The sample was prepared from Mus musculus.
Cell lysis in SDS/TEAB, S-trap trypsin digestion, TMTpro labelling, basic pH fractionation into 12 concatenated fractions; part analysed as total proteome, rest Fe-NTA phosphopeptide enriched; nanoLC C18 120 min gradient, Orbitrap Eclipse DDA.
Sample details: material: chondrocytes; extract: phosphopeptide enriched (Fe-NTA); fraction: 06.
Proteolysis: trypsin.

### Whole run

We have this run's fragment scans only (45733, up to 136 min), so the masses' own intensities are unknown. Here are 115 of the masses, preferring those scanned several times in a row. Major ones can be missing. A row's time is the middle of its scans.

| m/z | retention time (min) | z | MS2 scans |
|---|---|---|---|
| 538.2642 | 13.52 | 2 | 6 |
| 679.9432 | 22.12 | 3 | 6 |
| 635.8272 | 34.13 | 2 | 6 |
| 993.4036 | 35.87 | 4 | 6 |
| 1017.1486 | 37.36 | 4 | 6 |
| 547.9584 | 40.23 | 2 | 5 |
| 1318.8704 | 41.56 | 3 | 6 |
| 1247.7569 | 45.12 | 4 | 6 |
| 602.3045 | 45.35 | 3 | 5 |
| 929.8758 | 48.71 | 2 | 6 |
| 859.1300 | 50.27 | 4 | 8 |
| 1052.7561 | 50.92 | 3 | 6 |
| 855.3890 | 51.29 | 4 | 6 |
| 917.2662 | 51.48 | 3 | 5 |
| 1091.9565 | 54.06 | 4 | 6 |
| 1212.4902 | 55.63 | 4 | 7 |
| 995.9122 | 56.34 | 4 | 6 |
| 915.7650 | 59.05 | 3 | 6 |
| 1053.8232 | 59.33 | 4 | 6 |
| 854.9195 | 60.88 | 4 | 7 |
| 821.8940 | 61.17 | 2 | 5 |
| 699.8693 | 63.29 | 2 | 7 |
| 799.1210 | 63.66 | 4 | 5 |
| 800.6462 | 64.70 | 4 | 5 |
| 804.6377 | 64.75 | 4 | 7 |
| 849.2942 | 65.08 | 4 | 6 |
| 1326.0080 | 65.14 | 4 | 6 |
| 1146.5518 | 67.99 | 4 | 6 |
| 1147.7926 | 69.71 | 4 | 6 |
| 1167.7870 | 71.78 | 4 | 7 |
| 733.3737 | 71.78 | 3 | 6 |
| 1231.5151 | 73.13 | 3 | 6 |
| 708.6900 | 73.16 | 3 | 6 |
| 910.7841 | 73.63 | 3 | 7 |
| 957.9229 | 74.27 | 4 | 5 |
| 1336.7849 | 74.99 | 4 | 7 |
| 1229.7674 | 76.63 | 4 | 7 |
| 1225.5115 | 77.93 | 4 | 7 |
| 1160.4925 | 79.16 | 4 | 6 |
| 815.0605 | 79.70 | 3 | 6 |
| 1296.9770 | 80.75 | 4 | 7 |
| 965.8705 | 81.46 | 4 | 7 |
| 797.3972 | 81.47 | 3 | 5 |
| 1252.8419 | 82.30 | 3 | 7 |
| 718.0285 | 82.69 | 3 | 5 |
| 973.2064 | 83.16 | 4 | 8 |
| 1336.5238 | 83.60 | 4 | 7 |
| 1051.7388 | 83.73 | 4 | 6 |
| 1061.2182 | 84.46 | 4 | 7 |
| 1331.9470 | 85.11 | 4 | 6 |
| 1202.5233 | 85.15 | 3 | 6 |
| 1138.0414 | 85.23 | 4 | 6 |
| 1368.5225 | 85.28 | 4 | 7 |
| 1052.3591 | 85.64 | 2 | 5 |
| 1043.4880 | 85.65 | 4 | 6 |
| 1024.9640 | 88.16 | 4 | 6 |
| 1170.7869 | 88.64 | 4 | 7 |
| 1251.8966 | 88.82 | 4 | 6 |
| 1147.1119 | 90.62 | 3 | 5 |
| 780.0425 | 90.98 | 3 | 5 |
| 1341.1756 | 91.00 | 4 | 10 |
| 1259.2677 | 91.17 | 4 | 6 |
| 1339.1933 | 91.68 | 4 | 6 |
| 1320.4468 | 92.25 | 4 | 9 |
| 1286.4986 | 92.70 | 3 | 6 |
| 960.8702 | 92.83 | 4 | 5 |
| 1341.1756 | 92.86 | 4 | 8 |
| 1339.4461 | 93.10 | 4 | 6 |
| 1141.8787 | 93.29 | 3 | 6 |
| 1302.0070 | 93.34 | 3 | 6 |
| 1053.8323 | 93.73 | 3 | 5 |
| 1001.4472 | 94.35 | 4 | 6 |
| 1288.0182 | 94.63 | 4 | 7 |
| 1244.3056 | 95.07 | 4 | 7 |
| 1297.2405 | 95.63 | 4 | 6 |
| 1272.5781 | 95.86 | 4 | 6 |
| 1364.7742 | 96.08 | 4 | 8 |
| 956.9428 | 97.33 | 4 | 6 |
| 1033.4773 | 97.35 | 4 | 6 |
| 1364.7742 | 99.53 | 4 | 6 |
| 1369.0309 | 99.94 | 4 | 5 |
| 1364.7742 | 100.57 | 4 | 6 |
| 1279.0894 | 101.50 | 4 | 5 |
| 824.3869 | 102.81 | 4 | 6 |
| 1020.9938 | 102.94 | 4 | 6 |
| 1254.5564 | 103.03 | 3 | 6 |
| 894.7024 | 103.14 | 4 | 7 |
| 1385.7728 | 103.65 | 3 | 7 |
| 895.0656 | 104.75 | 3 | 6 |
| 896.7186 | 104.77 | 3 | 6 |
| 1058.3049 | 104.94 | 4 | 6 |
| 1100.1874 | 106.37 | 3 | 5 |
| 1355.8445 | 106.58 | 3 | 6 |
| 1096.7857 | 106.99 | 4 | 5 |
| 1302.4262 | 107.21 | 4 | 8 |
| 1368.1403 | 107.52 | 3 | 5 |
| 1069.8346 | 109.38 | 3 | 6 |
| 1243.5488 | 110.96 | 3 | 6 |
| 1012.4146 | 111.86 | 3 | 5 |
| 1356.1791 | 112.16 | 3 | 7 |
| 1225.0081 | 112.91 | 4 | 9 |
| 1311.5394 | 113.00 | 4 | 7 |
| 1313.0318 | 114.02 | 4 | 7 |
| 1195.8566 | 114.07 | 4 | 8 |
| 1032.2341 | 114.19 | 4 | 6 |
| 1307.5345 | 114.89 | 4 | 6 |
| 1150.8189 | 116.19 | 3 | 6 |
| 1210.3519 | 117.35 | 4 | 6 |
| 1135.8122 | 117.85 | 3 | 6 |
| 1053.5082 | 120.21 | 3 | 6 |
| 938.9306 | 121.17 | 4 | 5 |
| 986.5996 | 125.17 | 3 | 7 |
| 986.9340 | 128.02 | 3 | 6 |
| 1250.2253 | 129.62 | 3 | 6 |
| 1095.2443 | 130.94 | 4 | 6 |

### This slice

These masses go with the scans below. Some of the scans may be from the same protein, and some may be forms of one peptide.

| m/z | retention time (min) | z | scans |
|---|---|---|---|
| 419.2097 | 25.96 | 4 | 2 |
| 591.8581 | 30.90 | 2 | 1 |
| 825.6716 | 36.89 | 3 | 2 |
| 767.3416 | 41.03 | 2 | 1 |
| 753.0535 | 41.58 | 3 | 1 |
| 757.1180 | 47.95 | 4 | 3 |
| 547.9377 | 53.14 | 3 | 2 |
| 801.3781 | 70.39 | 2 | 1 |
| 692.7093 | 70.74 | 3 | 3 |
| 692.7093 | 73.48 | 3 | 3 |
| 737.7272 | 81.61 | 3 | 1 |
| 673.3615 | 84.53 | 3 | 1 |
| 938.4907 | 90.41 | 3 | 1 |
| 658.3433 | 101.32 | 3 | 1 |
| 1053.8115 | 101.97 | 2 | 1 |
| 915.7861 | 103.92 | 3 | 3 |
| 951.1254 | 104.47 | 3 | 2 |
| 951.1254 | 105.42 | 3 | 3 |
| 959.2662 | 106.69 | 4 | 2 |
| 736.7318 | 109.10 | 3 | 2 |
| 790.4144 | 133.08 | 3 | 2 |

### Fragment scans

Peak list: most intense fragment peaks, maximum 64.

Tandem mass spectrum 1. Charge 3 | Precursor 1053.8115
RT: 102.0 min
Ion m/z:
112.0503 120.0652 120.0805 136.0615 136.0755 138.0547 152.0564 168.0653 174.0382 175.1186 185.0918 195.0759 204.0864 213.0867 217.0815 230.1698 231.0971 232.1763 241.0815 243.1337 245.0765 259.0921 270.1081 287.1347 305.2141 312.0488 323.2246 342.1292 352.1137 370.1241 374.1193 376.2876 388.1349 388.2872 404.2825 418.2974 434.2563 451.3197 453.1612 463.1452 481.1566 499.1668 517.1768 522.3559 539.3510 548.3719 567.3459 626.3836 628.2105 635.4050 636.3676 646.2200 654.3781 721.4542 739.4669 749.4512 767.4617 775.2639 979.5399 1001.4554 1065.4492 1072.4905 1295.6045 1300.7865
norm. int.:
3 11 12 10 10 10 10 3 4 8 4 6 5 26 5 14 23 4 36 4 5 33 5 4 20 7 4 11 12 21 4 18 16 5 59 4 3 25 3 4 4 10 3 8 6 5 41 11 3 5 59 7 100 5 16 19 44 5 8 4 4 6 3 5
Top candidate: none found

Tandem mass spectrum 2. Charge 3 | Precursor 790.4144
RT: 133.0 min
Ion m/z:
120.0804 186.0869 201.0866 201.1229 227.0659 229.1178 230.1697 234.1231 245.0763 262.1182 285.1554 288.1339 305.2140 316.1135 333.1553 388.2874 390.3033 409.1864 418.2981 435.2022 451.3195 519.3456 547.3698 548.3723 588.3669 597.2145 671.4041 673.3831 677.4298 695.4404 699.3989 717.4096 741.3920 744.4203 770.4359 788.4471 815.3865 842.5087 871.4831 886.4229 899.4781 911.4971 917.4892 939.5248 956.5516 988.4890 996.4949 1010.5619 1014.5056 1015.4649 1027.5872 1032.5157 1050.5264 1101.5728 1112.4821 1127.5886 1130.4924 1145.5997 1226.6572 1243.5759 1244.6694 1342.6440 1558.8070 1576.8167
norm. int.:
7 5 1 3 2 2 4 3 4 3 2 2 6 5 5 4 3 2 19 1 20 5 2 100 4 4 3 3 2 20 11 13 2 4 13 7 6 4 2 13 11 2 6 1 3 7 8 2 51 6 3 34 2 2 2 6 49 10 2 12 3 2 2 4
Top candidate: (tmtpro)-ITS(ph)EAEDLVANFFPK(tmtpro)
Estimated confidence: very strong
Protein: Proteasome activator complex subunit 3 (Psme3, P61290)
Peak identities:
120.0804 F immonium
186.0869 internal AN
201.0866 internal EA
201.1229 internal DL-CO
227.0659 internal ED-H2O
229.1178 internal DL
234.1231 internal NF-CO
245.0763 internal ED
262.1182 internal NF
285.1554 internal VAN
305.2140 intact tag
316.1135 internal AED
333.1553 internal ANF
390.3033 a1
409.1864 internal NFF
418.2981 b1
451.3195 y1
519.3456 b2
548.3723 y2
588.3669 b3-H3PO4
677.4298 y3-H2O
695.4404 y3
717.4096 b4-H3PO4
788.4471 b5-H3PO4
815.3865 b4
842.5087 y4
886.4229 b5
917.4892 b6-H3PO4
939.5248 y5-NH3
956.5516 y5
1010.5619 y6-NH3
1015.4649 b6
1027.5872 y6
1032.5157 b7-H3PO4
1112.4821 b7-H2O
1130.4924 b7
1145.5997 b8-H3PO4
1243.5759 b8
1244.6694 b9-H3PO4
1342.6440 b9
1576.8167 b12-H3PO4

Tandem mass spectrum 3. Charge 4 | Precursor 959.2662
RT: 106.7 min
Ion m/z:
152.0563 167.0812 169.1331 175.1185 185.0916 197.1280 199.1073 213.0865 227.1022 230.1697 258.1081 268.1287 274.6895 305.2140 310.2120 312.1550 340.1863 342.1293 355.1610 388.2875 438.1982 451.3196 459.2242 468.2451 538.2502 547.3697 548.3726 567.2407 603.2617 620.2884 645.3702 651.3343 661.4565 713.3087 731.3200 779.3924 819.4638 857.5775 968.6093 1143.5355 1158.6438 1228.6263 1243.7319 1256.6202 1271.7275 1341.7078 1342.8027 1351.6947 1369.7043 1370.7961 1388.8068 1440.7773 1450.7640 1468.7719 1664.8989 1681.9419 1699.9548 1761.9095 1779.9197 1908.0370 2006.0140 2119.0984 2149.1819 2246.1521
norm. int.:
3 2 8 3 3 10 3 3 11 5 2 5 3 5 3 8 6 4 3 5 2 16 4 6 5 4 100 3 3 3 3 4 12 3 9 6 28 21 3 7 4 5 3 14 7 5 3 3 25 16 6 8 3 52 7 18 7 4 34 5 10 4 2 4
Top candidate: (tmtpro)-SSTRT(ph)PELIVPVDPELQPSTSTEQPVIPK(tmtpro)
Estimated confidence: weak
Close rivals: (tmtpro)-SS(ph)TRTPELIVPVDPELQPSTSTEQPVIPK(tmtpro) (very weak); (tmtpro)-SST(ph)RTPELIVPVDPELQPSTSTEQPVIPK(tmtpro) (very weak)
Protein: Mediator of DNA damage checkpoint protein 1 (Mdc1, Q5PSV9)
Peak identities, taking the likeliest candidate:
167.0812 internal PS-H2O
169.1331 internal VP-CO
185.0916 internal PS
197.1280 internal VP
199.1073 internal PE-CO
213.0865 internal DP
227.1022 internal PE
258.1081 internal EQ
274.6895 y2++
305.2140 intact tag
310.2120 internal IVP
312.1550 internal PVD
340.1863 internal PEL
342.1293 internal DPE
355.1610 internal EQP
451.3196 y1
459.2242 b5++
468.2451 internal PELQ
538.2502 internal PVDPE
548.3726 y2
603.2617 internal PSTSTE
651.3343 internal PVDPEL
661.4565 y3
819.4638 b5-H3PO4
857.5775 y5
968.6093 y6-NH3
1143.5355 b7
1158.6438 b8-H3PO4
1228.6263 a8
1256.6202 b8
1271.7275 b9-H3PO4
1341.7078 a9
1351.6947 b9-H2O
1369.7043 b9
1370.7961 b10-H3PO4
1440.7773 a10
1450.7640 b10-H2O
1468.7719 b10
1664.8989 b12
1681.9419 b13-H3PO4
1761.9095 b13-H2O
1779.9197 b13
1908.0370 b15-H3PO4
2006.0140 b15
2119.0984 b16
2149.1819 b17-H3PO4

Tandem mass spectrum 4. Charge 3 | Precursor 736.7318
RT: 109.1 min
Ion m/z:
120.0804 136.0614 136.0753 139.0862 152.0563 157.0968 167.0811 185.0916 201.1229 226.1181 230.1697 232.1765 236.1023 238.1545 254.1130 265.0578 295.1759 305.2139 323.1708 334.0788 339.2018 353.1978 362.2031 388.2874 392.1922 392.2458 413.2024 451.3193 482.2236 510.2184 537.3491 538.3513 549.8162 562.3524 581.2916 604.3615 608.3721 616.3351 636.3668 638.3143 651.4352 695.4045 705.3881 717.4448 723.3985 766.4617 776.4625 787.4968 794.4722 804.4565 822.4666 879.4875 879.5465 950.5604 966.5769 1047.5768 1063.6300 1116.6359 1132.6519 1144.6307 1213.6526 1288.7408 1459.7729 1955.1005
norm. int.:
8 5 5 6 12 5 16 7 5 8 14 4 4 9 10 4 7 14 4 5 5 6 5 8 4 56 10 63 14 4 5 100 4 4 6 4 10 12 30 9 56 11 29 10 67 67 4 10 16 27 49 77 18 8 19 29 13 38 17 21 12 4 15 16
Top candidate: (tmtpro)-SPFSVGVS(ph)PSLDLSK(tmtpro)
Estimated confidence: very strong
Protein: Filamin-A (Flna, Q8BTM8)
Peak identities:
120.0804 F immonium
157.0968 internal VG
167.0811 internal PS-H2O
185.0916 internal PS
201.1229 internal SL
265.0578 internal S(ph)P
305.2139 intact tag
392.2458 b1
413.2024 internal PSLD
451.3193 y1
538.3513 y2
608.3721 a3
636.3668 b3
651.4352 y3
695.4045 a4
705.3881 b4-H2O
723.3985 b4
766.4617 y4
794.4722 a5
804.4565 b5-H2O
822.4666 b5
879.4875 b6
879.5465 y5
966.5769 y6
1047.5768 b8-H3PO4
1063.6300 y7
1132.6519 y8-H3PO4
1144.6307 b9-H3PO4
1288.7408 y10-H3PO4
1459.7729 b12-H3PO4

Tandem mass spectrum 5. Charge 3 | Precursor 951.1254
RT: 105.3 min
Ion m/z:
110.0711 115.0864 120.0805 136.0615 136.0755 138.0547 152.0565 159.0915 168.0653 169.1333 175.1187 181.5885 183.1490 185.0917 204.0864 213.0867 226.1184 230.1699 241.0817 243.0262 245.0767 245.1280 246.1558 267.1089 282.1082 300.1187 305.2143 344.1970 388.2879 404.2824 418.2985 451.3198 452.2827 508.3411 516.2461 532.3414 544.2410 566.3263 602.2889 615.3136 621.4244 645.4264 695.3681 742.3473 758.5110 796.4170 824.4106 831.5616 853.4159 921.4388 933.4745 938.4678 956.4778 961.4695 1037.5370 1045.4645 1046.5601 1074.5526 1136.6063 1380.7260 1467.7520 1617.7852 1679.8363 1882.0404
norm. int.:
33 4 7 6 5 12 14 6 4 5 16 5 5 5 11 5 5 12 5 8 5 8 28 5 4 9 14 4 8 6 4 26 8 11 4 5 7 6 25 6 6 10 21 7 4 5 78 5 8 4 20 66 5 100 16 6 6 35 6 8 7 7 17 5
Top candidate: (tmtpro)-FNEEHIPDSPFVVPVAS(ph)PSGDAR
Estimated confidence: very strong
Protein: Filamin-A (Flna, Q8BTM8)
Peak identities:
110.0711 H immonium
120.0805 F immonium
175.1187 y1
185.0917 internal SP
213.0867 internal PD
245.1280 internal PF
246.1558 y2
267.1089 internal EH
282.1082 internal PDS-H2O
300.1187 internal PDS
305.2143 intact tag
344.1970 internal PFV
452.2827 b1
544.2410 internal PDSPF
566.3263 b2
602.2889 y6
695.3681 b3
742.3473 y8-H3PO4
796.4170 a4
824.4106 b4
933.4745 a5
938.4678 y10-H3PO4
961.4695 b5
1037.5370 y11-H3PO4
1046.5601 a6
1074.5526 b6
1136.6063 y12-H3PO4
1380.7260 y14-H3PO4
1467.7520 y15-H3PO4
1617.7852 b11
1679.8363 y17-H3PO4

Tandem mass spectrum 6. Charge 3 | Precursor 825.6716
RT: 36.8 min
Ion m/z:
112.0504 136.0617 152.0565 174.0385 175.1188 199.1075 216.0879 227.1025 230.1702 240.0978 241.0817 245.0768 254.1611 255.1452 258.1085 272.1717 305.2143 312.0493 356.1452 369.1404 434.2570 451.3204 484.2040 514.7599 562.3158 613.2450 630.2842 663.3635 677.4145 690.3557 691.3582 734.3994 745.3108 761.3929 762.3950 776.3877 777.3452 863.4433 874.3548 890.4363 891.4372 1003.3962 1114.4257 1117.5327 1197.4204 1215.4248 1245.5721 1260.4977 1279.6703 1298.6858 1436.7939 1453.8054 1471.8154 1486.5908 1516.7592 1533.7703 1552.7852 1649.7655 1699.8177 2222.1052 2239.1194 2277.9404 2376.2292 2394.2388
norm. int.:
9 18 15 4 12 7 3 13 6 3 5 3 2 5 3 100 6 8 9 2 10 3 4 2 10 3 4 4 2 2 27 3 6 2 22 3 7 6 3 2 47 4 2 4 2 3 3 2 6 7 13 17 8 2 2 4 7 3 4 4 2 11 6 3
Top candidate: (tmtpro)-EQEAEPEEQEEDS(ph)SSDPR
Estimated confidence: weak
Close rivals: (tmtpro)-EQEAEPEEQEEDSS(ph)SDPR (very weak); (tmtpro)-EQEAEPEEQEEDSSS(ph)DPR (very weak)
Protein: Microfibrillar-associated protein 1A (Mfap1a, C0HKD8)
Peak identities, taking the likeliest candidate:
175.1188 y1
199.1075 internal EP-CO
227.1025 internal EP
240.0978 internal QE-H2O
245.0768 internal ED
254.1611 y2-H2O
255.1452 y2-NH3
258.1085 internal QE
272.1717 y2
305.2143 intact tag
356.1452 internal EPE
434.2570 b1
484.2040 internal PEEQ
562.3158 b2
613.2450 internal PEEQE
630.2842 y6-H3PO4
663.3635 a3
691.3582 b3
734.3994 a4
745.3108 y7-H3PO4
762.3950 b4
863.4433 a5
874.3548 y8-H3PO4
891.4372 b5
1003.3962 y9-H3PO4
1117.5327 b7
1260.4977 y11-H3PO4
1486.5908 y13-H3PO4

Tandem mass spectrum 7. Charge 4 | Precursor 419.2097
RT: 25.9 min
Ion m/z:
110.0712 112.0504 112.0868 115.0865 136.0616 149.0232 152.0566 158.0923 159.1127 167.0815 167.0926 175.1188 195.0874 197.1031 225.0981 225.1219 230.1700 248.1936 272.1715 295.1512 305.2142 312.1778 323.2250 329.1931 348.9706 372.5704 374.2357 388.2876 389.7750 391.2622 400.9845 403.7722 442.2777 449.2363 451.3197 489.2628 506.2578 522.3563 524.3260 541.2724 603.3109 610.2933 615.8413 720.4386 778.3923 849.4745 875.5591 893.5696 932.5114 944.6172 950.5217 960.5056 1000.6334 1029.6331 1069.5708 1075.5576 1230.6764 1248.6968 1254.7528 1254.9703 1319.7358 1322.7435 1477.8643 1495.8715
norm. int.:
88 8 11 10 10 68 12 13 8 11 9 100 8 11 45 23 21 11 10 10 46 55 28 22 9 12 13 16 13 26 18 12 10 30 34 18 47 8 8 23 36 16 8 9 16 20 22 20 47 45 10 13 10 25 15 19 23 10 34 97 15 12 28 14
Top candidate: (tmtpro)-S(ph)K(tmtpro)S(ph)PGHHR
Estimated confidence: very strong
Protein: Pre-mRNA-splicing factor 38A (Prpf38a, Q4FK66)
Peak identities:
110.0712 H immonium
112.0868 R-NH3 immonium
158.0923 y1-NH3
175.1188 y1
225.1219 y3++
295.1512 y2-NH3
305.2142 intact tag
312.1778 y2
403.7722 b2-H3PO4++
449.2363 y3
506.2578 y4
603.3109 y5

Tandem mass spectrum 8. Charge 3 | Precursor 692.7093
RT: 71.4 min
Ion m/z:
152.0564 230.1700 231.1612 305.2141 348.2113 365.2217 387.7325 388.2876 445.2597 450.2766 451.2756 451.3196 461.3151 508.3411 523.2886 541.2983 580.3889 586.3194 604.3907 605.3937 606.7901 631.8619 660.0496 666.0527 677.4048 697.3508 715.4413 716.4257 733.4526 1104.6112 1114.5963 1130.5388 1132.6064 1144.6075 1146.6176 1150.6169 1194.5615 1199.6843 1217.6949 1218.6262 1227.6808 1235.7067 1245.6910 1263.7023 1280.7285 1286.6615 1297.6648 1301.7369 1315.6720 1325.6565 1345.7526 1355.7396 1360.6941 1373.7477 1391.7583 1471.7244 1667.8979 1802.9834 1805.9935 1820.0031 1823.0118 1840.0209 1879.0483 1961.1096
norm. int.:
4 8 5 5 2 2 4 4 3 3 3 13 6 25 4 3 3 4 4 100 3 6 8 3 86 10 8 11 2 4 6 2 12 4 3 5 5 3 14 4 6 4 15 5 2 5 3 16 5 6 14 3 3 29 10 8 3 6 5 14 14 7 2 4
Top candidate: (tmtpro)-RFS(ph)PPSSSLQPGK(tmtpro)
Estimated confidence: moderate
Close rivals: (tmtpro)-RFSPPSS(ph)SLQPGK(tmtpro) (very weak); (tmtpro)-RFSPPS(ph)SSLQPGK(tmtpro) (very weak)
Protein: Runt-related transcription factor 2 (Runx2, Q08775)
Peak identities, taking the likeliest candidate:
231.1612 b1++
305.2141 intact tag
387.7325 b4-H3PO4++
451.3196 y1
461.3151 b1
508.3411 y2
523.2886 b7-H3PO4++
580.3889 a2
605.3937 y3
606.7901 b8-H2O++
660.0496 prec-H3PO4+++
677.4048 b3-H3PO4
715.4413 y4-H2O
716.4257 y4-NH3
733.4526 y4
1132.6064 b8-H3PO4
1245.6910 b9-H3PO4
1301.7369 y10
1325.6565 b9-H2O
1373.7477 b10-H3PO4
1471.7244 b10

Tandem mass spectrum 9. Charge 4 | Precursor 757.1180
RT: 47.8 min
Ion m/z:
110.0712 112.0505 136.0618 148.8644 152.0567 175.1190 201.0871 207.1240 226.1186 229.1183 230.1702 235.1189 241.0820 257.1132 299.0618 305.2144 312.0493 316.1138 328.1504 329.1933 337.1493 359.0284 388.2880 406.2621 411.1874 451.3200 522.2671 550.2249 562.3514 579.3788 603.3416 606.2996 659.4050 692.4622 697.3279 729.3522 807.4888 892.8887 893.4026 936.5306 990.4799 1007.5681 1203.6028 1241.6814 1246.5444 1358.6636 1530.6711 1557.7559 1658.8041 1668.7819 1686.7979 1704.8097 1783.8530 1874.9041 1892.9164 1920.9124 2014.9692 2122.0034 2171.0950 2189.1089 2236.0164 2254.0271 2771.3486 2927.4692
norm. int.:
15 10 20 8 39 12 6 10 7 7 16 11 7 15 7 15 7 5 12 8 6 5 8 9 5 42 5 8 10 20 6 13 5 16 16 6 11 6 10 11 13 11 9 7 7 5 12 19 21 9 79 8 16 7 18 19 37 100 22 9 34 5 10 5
Top candidate: (tmtpro)-TQS(ph)SGQDGRPQEEPHAEDLQK(tmtpro)
Estimated confidence: moderate
Close rivals: (tmtpro)-TQSS(ph)GQDGRPQEEPHAEDLQK(tmtpro) (very weak)
Protein: Phosphatidylinositol 4-phosphate 5-kinase type-1 gamma (Pip5k1c, O70161)
Peak identities, taking the likeliest candidate:
110.0712 H immonium
305.2144 intact tag
316.1138 internal AED
406.2621 b1
451.3200 y1
550.2249 internal PHAED
562.3514 y2-NH3
579.3788 y2
603.3416 b3-H3PO4
692.4622 y3
807.4888 y4
892.8887 b13++
936.5306 y5
990.4799 b7-H3PO4
1007.5681 y6
1203.6028 b9-H3PO4
1241.6814 y8
1557.7559 b12-H3PO4
1686.7979 b13-H3PO4
1783.8530 b14-H3PO4
1920.9124 b15-H3PO4
2236.0164 b18-H3PO4

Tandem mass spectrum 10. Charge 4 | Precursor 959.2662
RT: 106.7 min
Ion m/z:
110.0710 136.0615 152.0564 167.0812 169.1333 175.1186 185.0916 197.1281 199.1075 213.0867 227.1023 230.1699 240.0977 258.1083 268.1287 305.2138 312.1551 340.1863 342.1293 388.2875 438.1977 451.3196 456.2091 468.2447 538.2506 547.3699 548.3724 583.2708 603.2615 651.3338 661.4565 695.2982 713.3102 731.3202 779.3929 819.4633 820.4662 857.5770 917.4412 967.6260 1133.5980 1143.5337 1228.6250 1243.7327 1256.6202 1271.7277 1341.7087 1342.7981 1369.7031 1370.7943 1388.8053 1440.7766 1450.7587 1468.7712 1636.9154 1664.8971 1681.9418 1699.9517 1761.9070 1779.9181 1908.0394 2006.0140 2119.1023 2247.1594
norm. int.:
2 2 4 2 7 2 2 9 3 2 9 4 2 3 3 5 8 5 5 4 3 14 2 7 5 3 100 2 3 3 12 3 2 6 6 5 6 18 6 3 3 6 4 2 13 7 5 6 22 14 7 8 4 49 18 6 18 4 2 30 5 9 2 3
Top candidate: (tmtpro)-SSTRT(ph)PELIVPVDPELQPSTSTEQPVIPK(tmtpro)
Estimated confidence: weak
Close rivals: (tmtpro)-SS(ph)TRTPELIVPVDPELQPSTSTEQPVIPK(tmtpro) (very weak); (tmtpro)-SST(ph)RTPELIVPVDPELQPSTSTEQPVIPK(tmtpro) (very weak)
Protein: Mediator of DNA damage checkpoint protein 1 (Mdc1, Q5PSV9)
Peak identities, taking the likeliest candidate:
167.0812 internal PS-H2O
169.1333 internal VP-CO
185.0916 internal PS
197.1281 internal VP
199.1075 internal PE-CO
213.0867 internal DP
227.1023 internal PE
240.0977 internal EQ-H2O
258.1083 internal EQ
305.2138 intact tag
312.1551 internal PVD
340.1863 internal PEL
342.1293 internal DPE
451.3196 y1
456.2091 internal TEQP
468.2447 internal PELQ
538.2506 internal PVDPE
548.3724 y2
603.2615 internal PSTSTE
651.3338 internal PVDPEL
661.4565 y3
819.4633 b5-H3PO4
857.5770 y5
917.4412 b5
1143.5337 b7
1228.6250 a8
1256.6202 b8
1271.7277 b9-H3PO4
1341.7087 a9
1369.7031 b9
1370.7943 b10-H3PO4
1440.7766 a10
1450.7587 b10-H2O
1468.7712 b10
1664.8971 b12
1681.9418 b13-H3PO4
1761.9070 b13-H2O
1779.9181 b13
1908.0394 b15-H3PO4
2006.0140 b15
2119.1023 b16
2247.1594 b17

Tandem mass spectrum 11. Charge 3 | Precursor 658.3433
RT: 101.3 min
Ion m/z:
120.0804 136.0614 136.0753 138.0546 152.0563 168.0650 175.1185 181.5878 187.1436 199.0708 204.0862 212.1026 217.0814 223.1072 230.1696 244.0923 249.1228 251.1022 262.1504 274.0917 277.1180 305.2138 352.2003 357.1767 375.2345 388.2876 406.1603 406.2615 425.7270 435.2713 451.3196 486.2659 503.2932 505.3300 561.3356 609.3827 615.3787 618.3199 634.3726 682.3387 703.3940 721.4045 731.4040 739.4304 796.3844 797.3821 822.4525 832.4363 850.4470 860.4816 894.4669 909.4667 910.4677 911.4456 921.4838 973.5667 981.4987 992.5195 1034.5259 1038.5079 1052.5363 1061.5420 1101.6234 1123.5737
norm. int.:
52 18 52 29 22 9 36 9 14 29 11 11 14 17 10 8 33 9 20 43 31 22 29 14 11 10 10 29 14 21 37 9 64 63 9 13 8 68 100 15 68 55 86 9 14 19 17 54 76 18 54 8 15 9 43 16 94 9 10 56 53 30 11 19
Top candidate: (tmtpro)-TVESEAASYLDQISR
Estimated confidence: very strong
Protein: Proteasome activator complex subunit 3 (Psme3, P61290)
Peak identities:
136.0753 Y immonium
175.1185 y1
199.0708 internal ES-H2O
217.0814 internal ES
223.1072 internal SY-CO
244.0923 internal DQ
251.1022 internal SY
262.1504 y2
305.2138 intact tag
357.1767 internal LDQ
375.2345 y3
406.2615 b1
486.2659 y4-NH3
503.2932 y4
505.3300 b2
618.3199 y5
634.3726 b3
703.3940 b4-H2O
721.4045 b4
731.4040 y6
822.4525 a5
832.4363 b5-H2O
850.4470 b5
894.4669 y7
921.4838 b6
981.4987 y8
992.5195 b7
1034.5259 y9-H2O
1052.5363 y9
1061.5420 b8-H2O
1123.5737 y10

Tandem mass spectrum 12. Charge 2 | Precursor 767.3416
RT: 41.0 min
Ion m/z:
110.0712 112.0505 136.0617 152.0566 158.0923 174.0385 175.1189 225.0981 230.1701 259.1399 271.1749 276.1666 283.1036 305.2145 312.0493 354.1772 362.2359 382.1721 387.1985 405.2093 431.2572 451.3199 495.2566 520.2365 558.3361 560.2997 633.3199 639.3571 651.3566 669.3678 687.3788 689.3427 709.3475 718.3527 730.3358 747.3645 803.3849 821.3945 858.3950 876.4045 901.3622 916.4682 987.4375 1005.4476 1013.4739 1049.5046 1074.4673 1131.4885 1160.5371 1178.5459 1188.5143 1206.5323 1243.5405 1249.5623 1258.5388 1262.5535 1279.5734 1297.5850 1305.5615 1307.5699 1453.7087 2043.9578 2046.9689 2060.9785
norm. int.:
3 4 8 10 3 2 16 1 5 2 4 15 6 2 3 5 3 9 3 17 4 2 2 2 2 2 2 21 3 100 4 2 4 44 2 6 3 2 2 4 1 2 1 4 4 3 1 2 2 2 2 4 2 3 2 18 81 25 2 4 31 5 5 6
Top candidate: (tmtpro)-GS(ph)EENLDETR
Estimated confidence: very strong
Protein: Alpha-adducin (Add1, Q9QYC0)
Peak identities:
158.0923 y1-NH3
175.1189 y1
259.1399 y2-NH3
276.1666 y2
305.2145 intact tag
362.2359 b1
387.1985 y3-H2O
405.2093 y3
431.2572 b2-H3PO4
520.2365 y4
560.2997 b3-H3PO4
633.3199 y5
689.3427 b4-H3PO4
718.3527 prec-H3PO4++
730.3358 y6-NH3
747.3645 y6
803.3849 b5-H3PO4
858.3950 y7-H2O
876.4045 y7
901.3622 b5
916.4682 b6-H3PO4
987.4375 y8-H2O
1005.4476 y8
1074.4673 y9-H3PO4
1160.5371 b8-H3PO4

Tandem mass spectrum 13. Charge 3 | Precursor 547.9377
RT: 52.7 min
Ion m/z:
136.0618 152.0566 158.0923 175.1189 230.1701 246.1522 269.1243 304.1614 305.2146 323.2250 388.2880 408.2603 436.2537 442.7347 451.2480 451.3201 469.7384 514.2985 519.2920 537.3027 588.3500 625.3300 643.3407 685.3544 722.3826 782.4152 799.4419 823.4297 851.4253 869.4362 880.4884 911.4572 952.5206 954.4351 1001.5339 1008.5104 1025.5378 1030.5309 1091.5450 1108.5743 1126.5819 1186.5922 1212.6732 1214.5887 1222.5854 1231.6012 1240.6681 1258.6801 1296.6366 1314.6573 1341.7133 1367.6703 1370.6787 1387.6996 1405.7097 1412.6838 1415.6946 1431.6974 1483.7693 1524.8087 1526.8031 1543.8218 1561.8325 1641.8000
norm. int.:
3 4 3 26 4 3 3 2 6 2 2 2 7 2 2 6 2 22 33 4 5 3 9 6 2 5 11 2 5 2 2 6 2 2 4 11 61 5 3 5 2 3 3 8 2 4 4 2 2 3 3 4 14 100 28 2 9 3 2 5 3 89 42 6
Top candidate: (tmtpro)-MT(ph)PEREPLER
Estimated confidence: very strong
Protein: Mediator of DNA damage checkpoint protein 1 (Mdc1, Q5PSV9)
Peak identities:
158.0923 y1-NH3
175.1189 y1
304.1614 y2
305.2146 intact tag
408.2603 a1
436.2537 b1
451.2480 b5-H3PO4++
514.2985 y4
519.2920 b2-H3PO4
625.3300 y5-H2O
643.3407 y5
685.3544 b9-H3PO4++
722.3826 internal PEREPL
782.4152 y6-NH3
799.4419 y6
911.4572 y7-NH3
1008.5104 y8-NH3
1025.5378 y8
1030.5309 b6-H3PO4
1108.5743 y9-H3PO4
1240.6681 b8-H3PO4
1641.8000 prec

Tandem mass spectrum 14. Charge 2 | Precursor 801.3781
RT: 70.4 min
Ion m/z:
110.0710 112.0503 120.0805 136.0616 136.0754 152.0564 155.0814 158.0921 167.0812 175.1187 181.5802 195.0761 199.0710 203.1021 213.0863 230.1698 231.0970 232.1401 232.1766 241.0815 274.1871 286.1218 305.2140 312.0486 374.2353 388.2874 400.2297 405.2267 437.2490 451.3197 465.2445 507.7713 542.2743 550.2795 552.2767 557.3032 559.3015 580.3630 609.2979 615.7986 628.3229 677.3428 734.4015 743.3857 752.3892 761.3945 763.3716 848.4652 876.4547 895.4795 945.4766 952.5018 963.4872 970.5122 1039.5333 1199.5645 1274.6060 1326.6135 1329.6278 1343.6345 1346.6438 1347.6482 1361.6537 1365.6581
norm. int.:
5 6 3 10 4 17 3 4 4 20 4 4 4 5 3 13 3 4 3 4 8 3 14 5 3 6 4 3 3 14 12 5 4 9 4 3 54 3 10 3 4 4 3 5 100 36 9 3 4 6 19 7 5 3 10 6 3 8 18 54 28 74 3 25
Top candidate: (tmtpro)-C(cam)SGPGLS(ph)PGMVR
Estimated confidence: very strong
Protein: Filamin-A (Flna, Q8BTM8)
Peak identities:
158.0921 y1-NH3
175.1187 y1
274.1871 y2
286.1218 internal PGM
305.2140 intact tag
405.2267 y3
437.2490 a1
465.2445 b1
542.2743 y5-NH3
552.2767 b2
559.3015 y5
609.2979 b3
628.3229 y6-H3PO4
752.3892 prec-H3PO4++
763.3716 b5
848.4652 a6
876.4547 b6
895.4795 y9-H3PO4
945.4766 b7-H3PO4
952.5018 y10-H3PO4
1039.5333 y11-H3PO4

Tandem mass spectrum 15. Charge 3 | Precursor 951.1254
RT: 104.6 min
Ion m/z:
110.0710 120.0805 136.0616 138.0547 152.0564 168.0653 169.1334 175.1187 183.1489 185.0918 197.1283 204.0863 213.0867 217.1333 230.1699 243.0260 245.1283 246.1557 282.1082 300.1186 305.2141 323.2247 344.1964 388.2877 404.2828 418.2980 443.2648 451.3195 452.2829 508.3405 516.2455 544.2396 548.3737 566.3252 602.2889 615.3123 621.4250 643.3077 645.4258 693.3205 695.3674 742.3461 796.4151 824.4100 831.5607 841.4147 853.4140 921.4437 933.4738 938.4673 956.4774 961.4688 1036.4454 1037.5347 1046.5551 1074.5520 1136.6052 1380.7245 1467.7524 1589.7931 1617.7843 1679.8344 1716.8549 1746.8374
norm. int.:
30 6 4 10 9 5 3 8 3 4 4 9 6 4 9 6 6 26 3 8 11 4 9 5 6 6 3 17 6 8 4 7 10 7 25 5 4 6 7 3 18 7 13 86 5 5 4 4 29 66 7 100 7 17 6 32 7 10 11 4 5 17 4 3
Same precursor as scan 5. Shared peaks include scan 5's b3, b4, b5, b6, b11, y1, y2 and y6.
Top candidate: (tmtpro)-FNEEHIPDSPFVVPVAS(ph)PSGDAR
Estimated confidence: very strong
Protein: Filamin-A (Flna, Q8BTM8)
Peak identities:
110.0710 H immonium
120.0805 F immonium
169.1334 internal VP-CO
175.1187 y1
185.0918 internal SP
197.1283 internal VP
213.0867 internal PD
217.1333 internal PF-CO
245.1283 internal PF
246.1557 y2
282.1082 internal PDS-H2O
300.1186 internal PDS
305.2141 intact tag
344.1964 internal PFV
443.2648 internal PFVV
452.2829 b1
544.2396 internal PDSPF
566.3252 b2
602.2889 y6
643.3077 internal PDSPFV
695.3674 b3
742.3461 y8-H3PO4
796.4151 a4
824.4100 b4
841.4147 y9-H3PO4
933.4738 a5
938.4673 y10-H3PO4
961.4688 b5
1036.4454 y10
1037.5347 y11-H3PO4
1046.5551 a6
1074.5520 b6
1136.6052 y12-H3PO4
1380.7245 y14-H3PO4
1467.7524 y15-H3PO4
1589.7931 a11
1617.7843 b11
1679.8344 y17-H3PO4
1716.8549 b12

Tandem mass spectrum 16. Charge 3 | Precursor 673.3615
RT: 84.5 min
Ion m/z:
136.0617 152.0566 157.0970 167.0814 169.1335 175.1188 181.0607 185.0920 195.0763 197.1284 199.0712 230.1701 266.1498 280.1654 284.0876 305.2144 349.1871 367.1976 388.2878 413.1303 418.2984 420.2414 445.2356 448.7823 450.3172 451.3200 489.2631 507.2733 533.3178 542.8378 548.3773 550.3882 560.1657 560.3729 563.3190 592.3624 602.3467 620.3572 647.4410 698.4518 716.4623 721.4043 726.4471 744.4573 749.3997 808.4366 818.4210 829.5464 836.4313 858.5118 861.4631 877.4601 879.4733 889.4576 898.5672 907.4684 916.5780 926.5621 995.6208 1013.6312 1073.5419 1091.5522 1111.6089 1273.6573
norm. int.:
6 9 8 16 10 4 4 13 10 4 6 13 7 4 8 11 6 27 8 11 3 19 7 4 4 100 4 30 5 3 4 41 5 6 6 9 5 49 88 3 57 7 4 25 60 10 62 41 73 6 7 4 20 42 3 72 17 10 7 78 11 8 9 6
Top candidate: (tmtpro)-DSLESAPSLS(ph)PVK(tmtpro)
Estimated confidence: very strong
Protein: Centrosome-associated protein 350 (Cep350, E9Q309)
Peak identities:
157.0970 internal PS-CO
167.0814 internal PS-H2O
169.1335 internal PV-CO
185.0920 internal PS
197.1284 internal PV
305.2144 intact tag
420.2414 b1
451.3200 y1
489.2631 b2-H2O
507.2733 b2
542.8378 y8-H3PO4++
550.3882 y2
592.3624 a3
602.3467 b3-H2O
620.3572 b3
647.4410 y3
716.4623 y4-H3PO4
721.4043 a4
749.3997 b4
808.4366 a5
818.4210 b5-H2O
829.5464 y5-H3PO4
836.4313 b5
879.4733 a6
889.4576 b6-H2O
907.4684 b6
916.5780 y6-H3PO4
1013.6312 y7-H3PO4
1073.5419 b8-H2O
1091.5522 b8
1111.6089 y7
1273.6573 b10-H3PO4

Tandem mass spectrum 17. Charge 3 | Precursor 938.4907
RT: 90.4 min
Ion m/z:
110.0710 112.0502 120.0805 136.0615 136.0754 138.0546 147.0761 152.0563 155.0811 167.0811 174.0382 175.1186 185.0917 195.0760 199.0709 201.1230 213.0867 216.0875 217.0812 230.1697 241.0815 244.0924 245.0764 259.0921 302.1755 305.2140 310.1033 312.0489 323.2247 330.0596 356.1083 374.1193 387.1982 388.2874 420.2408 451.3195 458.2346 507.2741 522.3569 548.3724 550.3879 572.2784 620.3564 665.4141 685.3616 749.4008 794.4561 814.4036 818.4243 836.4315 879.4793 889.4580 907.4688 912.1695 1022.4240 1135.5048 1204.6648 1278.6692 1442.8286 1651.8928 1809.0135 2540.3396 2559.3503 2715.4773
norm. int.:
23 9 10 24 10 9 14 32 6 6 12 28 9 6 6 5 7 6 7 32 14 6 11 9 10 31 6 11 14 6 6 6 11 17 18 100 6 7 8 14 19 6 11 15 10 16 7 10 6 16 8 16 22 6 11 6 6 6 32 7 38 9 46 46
Compared with scan 16, the neutral mass is about 795.39 Da heavier. Shared peaks include scan 16's b1, b2, b3, b4, b5 and b6. Moved by the same mass: that scan's y3 to 1442.8286 (y10 here).
Top candidate: (tmtpro)-DSLESAPSLS(ph)PVK(tmtpro)ELNAPDR
Estimated confidence: moderate
Close rivals: (tmtpro)-DSLESAPS(ph)LSPVK(tmtpro)ELNAPDR (very weak)
Protein: Centrosome-associated protein 350 (Cep350, E9Q309)
Peak identities, taking the likeliest candidate:
175.1186 y1
305.2140 intact tag
387.1982 y3
420.2408 b1
458.2346 y4
507.2741 b2
572.2784 y5
620.3564 b3
685.3616 y6
749.4008 b4
814.4036 y7
818.4243 b5-H2O
836.4315 b5
879.4793 a6
889.4580 b6-H2O
907.4688 b6
1442.8286 y10
1809.0135 y14-H3PO4

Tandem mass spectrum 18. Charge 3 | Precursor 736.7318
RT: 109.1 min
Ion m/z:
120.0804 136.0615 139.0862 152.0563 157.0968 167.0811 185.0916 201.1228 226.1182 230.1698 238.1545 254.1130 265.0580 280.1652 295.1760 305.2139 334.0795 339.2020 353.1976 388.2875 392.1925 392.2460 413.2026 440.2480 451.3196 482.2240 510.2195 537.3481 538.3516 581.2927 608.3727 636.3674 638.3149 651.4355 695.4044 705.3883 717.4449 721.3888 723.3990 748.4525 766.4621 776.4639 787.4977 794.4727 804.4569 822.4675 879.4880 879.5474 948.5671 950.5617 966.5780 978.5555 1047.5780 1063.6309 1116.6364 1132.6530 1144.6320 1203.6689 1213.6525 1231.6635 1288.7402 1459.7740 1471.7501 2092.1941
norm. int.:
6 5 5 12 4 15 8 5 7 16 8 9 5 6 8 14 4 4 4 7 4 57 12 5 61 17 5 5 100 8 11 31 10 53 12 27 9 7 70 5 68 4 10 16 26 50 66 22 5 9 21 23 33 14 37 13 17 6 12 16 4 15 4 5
The same precursor as scan 4 and at about the same time. The peaks in common include that scan's b6, y1, y2, y3, y4, y5, y6 and y7.
Top candidate: (tmtpro)-SPFSVGVS(ph)PSLDLSK(tmtpro)
Estimated confidence: very strong
Protein: Filamin-A (Flna, Q8BTM8)
Peak identities:
120.0804 F immonium
157.0968 internal VG
167.0811 internal PS-H2O
185.0916 internal PS
201.1228 internal SL
265.0580 internal S(ph)P
305.2139 intact tag
392.2460 b1
413.2026 internal PSLD
451.3196 y1
538.3516 y2
608.3727 a3
636.3674 b3
651.4355 y3
695.4044 a4
705.3883 b4-H2O
723.3990 b4
748.4525 y4-H2O
766.4621 y4
794.4727 a5
804.4569 b5-H2O
822.4675 b5
879.4880 b6
879.5474 y5
948.5671 y6-H2O
950.5617 a7
966.5780 y6
978.5555 b7
1047.5780 b8-H3PO4
1063.6309 y7
1132.6530 y8-H3PO4
1144.6320 b9-H3PO4
1231.6635 b10-H3PO4
1288.7402 y10-H3PO4
1459.7740 b12-H3PO4

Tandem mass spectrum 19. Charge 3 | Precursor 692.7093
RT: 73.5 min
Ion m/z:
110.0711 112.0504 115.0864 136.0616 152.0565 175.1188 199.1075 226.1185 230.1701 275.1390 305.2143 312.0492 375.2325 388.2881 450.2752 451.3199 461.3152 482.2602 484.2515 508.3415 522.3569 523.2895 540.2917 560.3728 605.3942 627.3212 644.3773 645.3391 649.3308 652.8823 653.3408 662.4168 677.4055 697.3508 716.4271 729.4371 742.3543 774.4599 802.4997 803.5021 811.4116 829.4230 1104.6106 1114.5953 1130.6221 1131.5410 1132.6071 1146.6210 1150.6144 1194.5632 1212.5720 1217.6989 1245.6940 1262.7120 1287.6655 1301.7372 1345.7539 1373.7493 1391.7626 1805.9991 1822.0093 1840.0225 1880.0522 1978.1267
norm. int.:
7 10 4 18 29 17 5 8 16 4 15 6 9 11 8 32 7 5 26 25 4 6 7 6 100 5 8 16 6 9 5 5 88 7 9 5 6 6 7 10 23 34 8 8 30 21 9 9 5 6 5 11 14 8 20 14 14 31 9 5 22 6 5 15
Top candidate: (tmtpro)-RFS(ph)PPSSSLQPGK(tmtpro)
Estimated confidence: strong
Close rivals: (tmtpro)-RFSPPS(ph)SSLQPGK(tmtpro) (very weak); (tmtpro)-RFSPPSS(ph)SLQPGK(tmtpro) (very weak)
Protein: Runt-related transcription factor 2 (Runx2, Q08775)
Peak identities, taking the likeliest candidate:
305.2143 intact tag
451.3199 y1
461.3152 b1
508.3415 y2
523.2895 b7-H3PO4++
605.3942 y3
677.4055 b3-H3PO4
716.4271 y4-NH3
774.4599 b4-H3PO4
1132.6071 b8-H3PO4
1212.5720 b8-H2O
1245.6940 b9-H3PO4
1301.7372 y10
1373.7493 b10-H3PO4

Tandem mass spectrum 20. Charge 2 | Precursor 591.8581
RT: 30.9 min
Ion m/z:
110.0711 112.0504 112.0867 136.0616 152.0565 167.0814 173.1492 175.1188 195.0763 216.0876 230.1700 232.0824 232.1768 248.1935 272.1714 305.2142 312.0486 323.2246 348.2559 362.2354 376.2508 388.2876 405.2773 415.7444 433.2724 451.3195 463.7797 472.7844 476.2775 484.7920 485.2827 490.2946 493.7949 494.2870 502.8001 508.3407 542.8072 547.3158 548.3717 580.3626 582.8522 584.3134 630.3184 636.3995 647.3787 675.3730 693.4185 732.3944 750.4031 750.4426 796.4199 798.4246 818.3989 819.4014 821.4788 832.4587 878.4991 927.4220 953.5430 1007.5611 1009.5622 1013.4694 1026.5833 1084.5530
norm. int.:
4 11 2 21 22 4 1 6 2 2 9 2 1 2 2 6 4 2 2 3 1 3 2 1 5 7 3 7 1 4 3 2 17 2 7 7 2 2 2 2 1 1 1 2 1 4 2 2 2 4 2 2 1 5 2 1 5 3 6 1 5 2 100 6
Top candidate: (tmtpro)-GAGGQGK(tmtpro)
Estimated confidence: strong
Protein: Filamin-A (Flna, Q8BTM8) (or a close relative)
Peak identities:
305.2142 intact tag
362.2354 b1
405.2773 a2
433.2724 b2
451.3195 y1
490.2946 b3
508.3407 y2
547.3158 b4
582.8522 prec-H2O++
636.3995 y3
647.3787 a5
675.3730 b5
693.4185 y4
732.3944 b6
750.4426 y5
821.4788 y6

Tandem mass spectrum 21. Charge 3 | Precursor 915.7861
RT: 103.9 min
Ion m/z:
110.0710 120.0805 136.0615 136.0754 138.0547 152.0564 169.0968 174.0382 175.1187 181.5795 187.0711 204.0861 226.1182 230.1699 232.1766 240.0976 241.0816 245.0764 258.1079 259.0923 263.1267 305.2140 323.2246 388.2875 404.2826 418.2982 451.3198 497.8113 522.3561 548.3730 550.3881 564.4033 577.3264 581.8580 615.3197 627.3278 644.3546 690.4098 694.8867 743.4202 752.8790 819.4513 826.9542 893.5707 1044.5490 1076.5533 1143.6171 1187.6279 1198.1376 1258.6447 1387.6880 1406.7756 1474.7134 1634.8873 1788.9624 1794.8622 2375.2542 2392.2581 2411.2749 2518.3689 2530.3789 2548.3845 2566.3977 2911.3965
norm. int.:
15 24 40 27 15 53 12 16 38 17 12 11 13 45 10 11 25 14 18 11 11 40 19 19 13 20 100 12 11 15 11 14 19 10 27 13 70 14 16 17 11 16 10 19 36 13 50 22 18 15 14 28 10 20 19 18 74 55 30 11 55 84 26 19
Top candidate: (tmtpro)-K(tmtpro)SS(ph)TVS(ph)EDVEATVPMLQR
Estimated confidence: weak
Close rivals: (tmtpro)-K(tmtpro)S(ph)STVS(ph)EDVEATVPMLQR (very weak); (tmtpro)-K(tmtpro)SST(ph)VS(ph)EDVEATVPMLQR (very weak); (tmtpro)-K(tmtpro)SS(ph)T(ph)VSEDVEATVPMLQR (very weak)
Protein: Volume-regulated anion channel subunit LRRC8A (Lrrc8a, Q80WG5)
Peak identities, taking the likeliest candidate:
175.1187 y1
305.2140 intact tag
497.8113 b4-H3PO4++
627.3278 y5-NH3
644.3546 y5
743.4202 y6
752.8790 b8-H3PO4++
893.5707 b3-H3PO4
1044.5490 y9
1143.6171 y10
1258.6447 y11
1387.6880 y12

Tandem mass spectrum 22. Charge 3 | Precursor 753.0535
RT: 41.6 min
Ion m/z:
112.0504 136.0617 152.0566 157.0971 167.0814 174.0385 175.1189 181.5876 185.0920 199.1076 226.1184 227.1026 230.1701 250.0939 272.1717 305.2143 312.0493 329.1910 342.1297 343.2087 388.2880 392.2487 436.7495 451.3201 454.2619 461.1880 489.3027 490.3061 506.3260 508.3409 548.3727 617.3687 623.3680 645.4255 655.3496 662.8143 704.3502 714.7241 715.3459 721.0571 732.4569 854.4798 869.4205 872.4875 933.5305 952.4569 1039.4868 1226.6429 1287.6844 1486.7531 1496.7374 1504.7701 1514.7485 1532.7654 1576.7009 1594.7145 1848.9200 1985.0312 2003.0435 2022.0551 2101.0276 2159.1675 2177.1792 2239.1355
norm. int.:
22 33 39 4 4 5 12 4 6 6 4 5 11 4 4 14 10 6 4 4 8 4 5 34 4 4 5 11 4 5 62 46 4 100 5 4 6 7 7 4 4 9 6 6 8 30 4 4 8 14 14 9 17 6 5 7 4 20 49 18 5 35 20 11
Top candidate: (tmtpro)-SRS(ph)PGTPAGEGSGSPPK(tmtpro)
Estimated confidence: very strong
Protein: Alpha-adducin (Add1, Q9QYC0)
Peak identities:
157.0971 internal SP-CO
167.0814 internal SP-H2O
185.0920 internal SP
199.1076 internal TP
226.1184 internal PAG
305.2143 intact tag
392.2487 b1
436.7495 b6-H3PO4++
451.3201 y1
548.3727 y2
617.3687 b3-H3PO4
645.4255 y3
662.8143 b10++
715.3459 b3
732.4569 y4
869.4205 b5
872.4875 b6-H3PO4
933.5305 y7
952.4569 b6-H2O
1226.6429 b10-H3PO4
1287.6844 y11
1514.7485 b14-H3PO4
1594.7145 b14-H2O

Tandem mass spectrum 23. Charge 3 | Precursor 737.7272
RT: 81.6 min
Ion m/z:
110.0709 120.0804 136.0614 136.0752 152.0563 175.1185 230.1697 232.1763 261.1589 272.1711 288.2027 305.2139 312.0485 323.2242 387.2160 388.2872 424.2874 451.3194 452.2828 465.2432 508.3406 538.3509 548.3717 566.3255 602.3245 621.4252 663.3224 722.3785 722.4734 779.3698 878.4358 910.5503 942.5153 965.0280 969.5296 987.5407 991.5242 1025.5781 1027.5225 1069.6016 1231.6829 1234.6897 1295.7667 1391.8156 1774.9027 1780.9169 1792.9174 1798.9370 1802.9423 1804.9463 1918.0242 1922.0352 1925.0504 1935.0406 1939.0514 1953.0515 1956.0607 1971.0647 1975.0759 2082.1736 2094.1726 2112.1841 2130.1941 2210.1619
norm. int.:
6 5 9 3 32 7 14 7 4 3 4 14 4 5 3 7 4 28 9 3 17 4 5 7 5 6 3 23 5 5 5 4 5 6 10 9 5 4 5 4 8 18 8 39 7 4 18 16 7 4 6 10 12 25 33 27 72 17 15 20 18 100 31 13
Top candidate: (tmtpro)-FGGSS(ph)PLRDSTTLGK(tmtpro)
Estimated confidence: strong
Close rivals: (tmtpro)-FGGS(ph)SPLRDSTTLGK(tmtpro) (very weak)
Protein: Transcription factor Sp7 (Sp7, Q8VI67)
Peak identities, taking the likeliest candidate:
120.0804 F immonium
305.2139 intact tag
424.2874 a1
451.3194 y1
452.2828 b1
508.3406 y2
566.3255 b3
602.3245 b9-H3PO4++
621.4252 y3
722.3785 b5-H3PO4
722.4734 y4
910.5503 y6
1025.5781 y7
1391.8156 y10

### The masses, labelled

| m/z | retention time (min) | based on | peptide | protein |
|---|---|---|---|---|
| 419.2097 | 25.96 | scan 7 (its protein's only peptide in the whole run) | (tmtpro)-S(ph)K(tmtpro)S(ph)PGHHR | Prpf38a (rests on one peptide) |
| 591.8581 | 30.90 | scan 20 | (tmtpro)-GAGGQGK(tmtpro) | Flna (or a close relative) |
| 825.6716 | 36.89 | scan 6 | (tmtpro)-EQEAEPEEQEEDS(ph)SSDPR (site uncertain) | Mfap1a |
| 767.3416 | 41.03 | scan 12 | (tmtpro)-GS(ph)EENLDETR | Add1 |
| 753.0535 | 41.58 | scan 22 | (tmtpro)-SRS(ph)PGTPAGEGSGSPPK(tmtpro) | Add1 |
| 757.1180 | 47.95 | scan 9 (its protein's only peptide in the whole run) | (tmtpro)-TQS(ph)SGQDGRPQEEPHAEDLQK(tmtpro) (site uncertain) | Pip5k1c (rests on one peptide) |
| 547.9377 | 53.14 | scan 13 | (tmtpro)-MT(ph)PEREPLER | Mdc1 |
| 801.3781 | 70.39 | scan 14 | (tmtpro)-C(cam)SGPGLS(ph)PGMVR | Flna |
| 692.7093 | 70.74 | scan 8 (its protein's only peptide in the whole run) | (tmtpro)-RFS(ph)PPSSSLQPGK(tmtpro) (site uncertain) | Runx2 (rests on one peptide) |
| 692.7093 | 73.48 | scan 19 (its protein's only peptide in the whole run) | (tmtpro)-RFS(ph)PPSSSLQPGK(tmtpro) (site uncertain) | Runx2 (rests on one peptide) |
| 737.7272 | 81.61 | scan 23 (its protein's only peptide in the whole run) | (tmtpro)-FGGSS(ph)PLRDSTTLGK(tmtpro) (site uncertain) | Sp7 (rests on one peptide) |
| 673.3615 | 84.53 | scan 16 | (tmtpro)-DSLESAPSLS(ph)PVK(tmtpro) | Cep350 |
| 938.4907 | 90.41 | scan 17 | (tmtpro)-DSLESAPSLS(ph)PVK(tmtpro)ELNAPDR (site uncertain) | Cep350 |
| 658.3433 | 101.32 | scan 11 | (tmtpro)-TVESEAASYLDQISR | Psme3 |
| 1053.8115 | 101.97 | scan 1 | unknown | - |
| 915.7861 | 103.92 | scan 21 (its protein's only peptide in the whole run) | (tmtpro)-K(tmtpro)SS(ph)TVS(ph)EDVEATVPMLQR (site uncertain) | Lrrc8a (rests on one peptide) |
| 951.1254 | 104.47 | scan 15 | (tmtpro)-FNEEHIPDSPFVVPVAS(ph)PSGDAR | Flna |
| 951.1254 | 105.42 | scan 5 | (tmtpro)-FNEEHIPDSPFVVPVAS(ph)PSGDAR | Flna |
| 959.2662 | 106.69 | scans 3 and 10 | (tmtpro)-SSTRT(ph)PELIVPVDPELQPSTSTEQPVIPK(tmtpro) (site uncertain) | Mdc1 |
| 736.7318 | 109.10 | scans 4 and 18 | (tmtpro)-SPFSVGVS(ph)PSLDLSK(tmtpro) | Flna |
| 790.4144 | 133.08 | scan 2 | (tmtpro)-ITS(ph)EAEDLVANFFPK(tmtpro) | Psme3 |

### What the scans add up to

- Scans 2 and 11: 2 peptides of Proteasome activator complex subunit 3 (Psme3, P61290). These scans cover residues 22-36 and 167-181 of its 254 residues.
- Scans 3, 10 and 13: 2 peptides of Mediator of DNA damage checkpoint protein 1 (Mdc1, Q5PSV9). These scans cover residues 781-790 and 1052-1080 of its 1707 residues.
- Scans 4, 5, 14, 15, 18 and 20: 4 peptides of Filamin-A (Flna, Q8BTM8). These scans cover residues 959-973, 997-1003, 1453-1464 and 2311-2333 of its 2647 residues. 1 of the peptides could also come from a close relative.
- Scans 12 and 22: 2 peptides of Alpha-adducin (Add1, Q9QYC0). These scans cover residues 353-369 and 585-594 of its 735 residues.
- Scans 16 and 17: 2 peptides of Centrosome-associated protein 350 (Cep350, E9Q309). These scans cover residues 2212-2231 of its 3095 residues.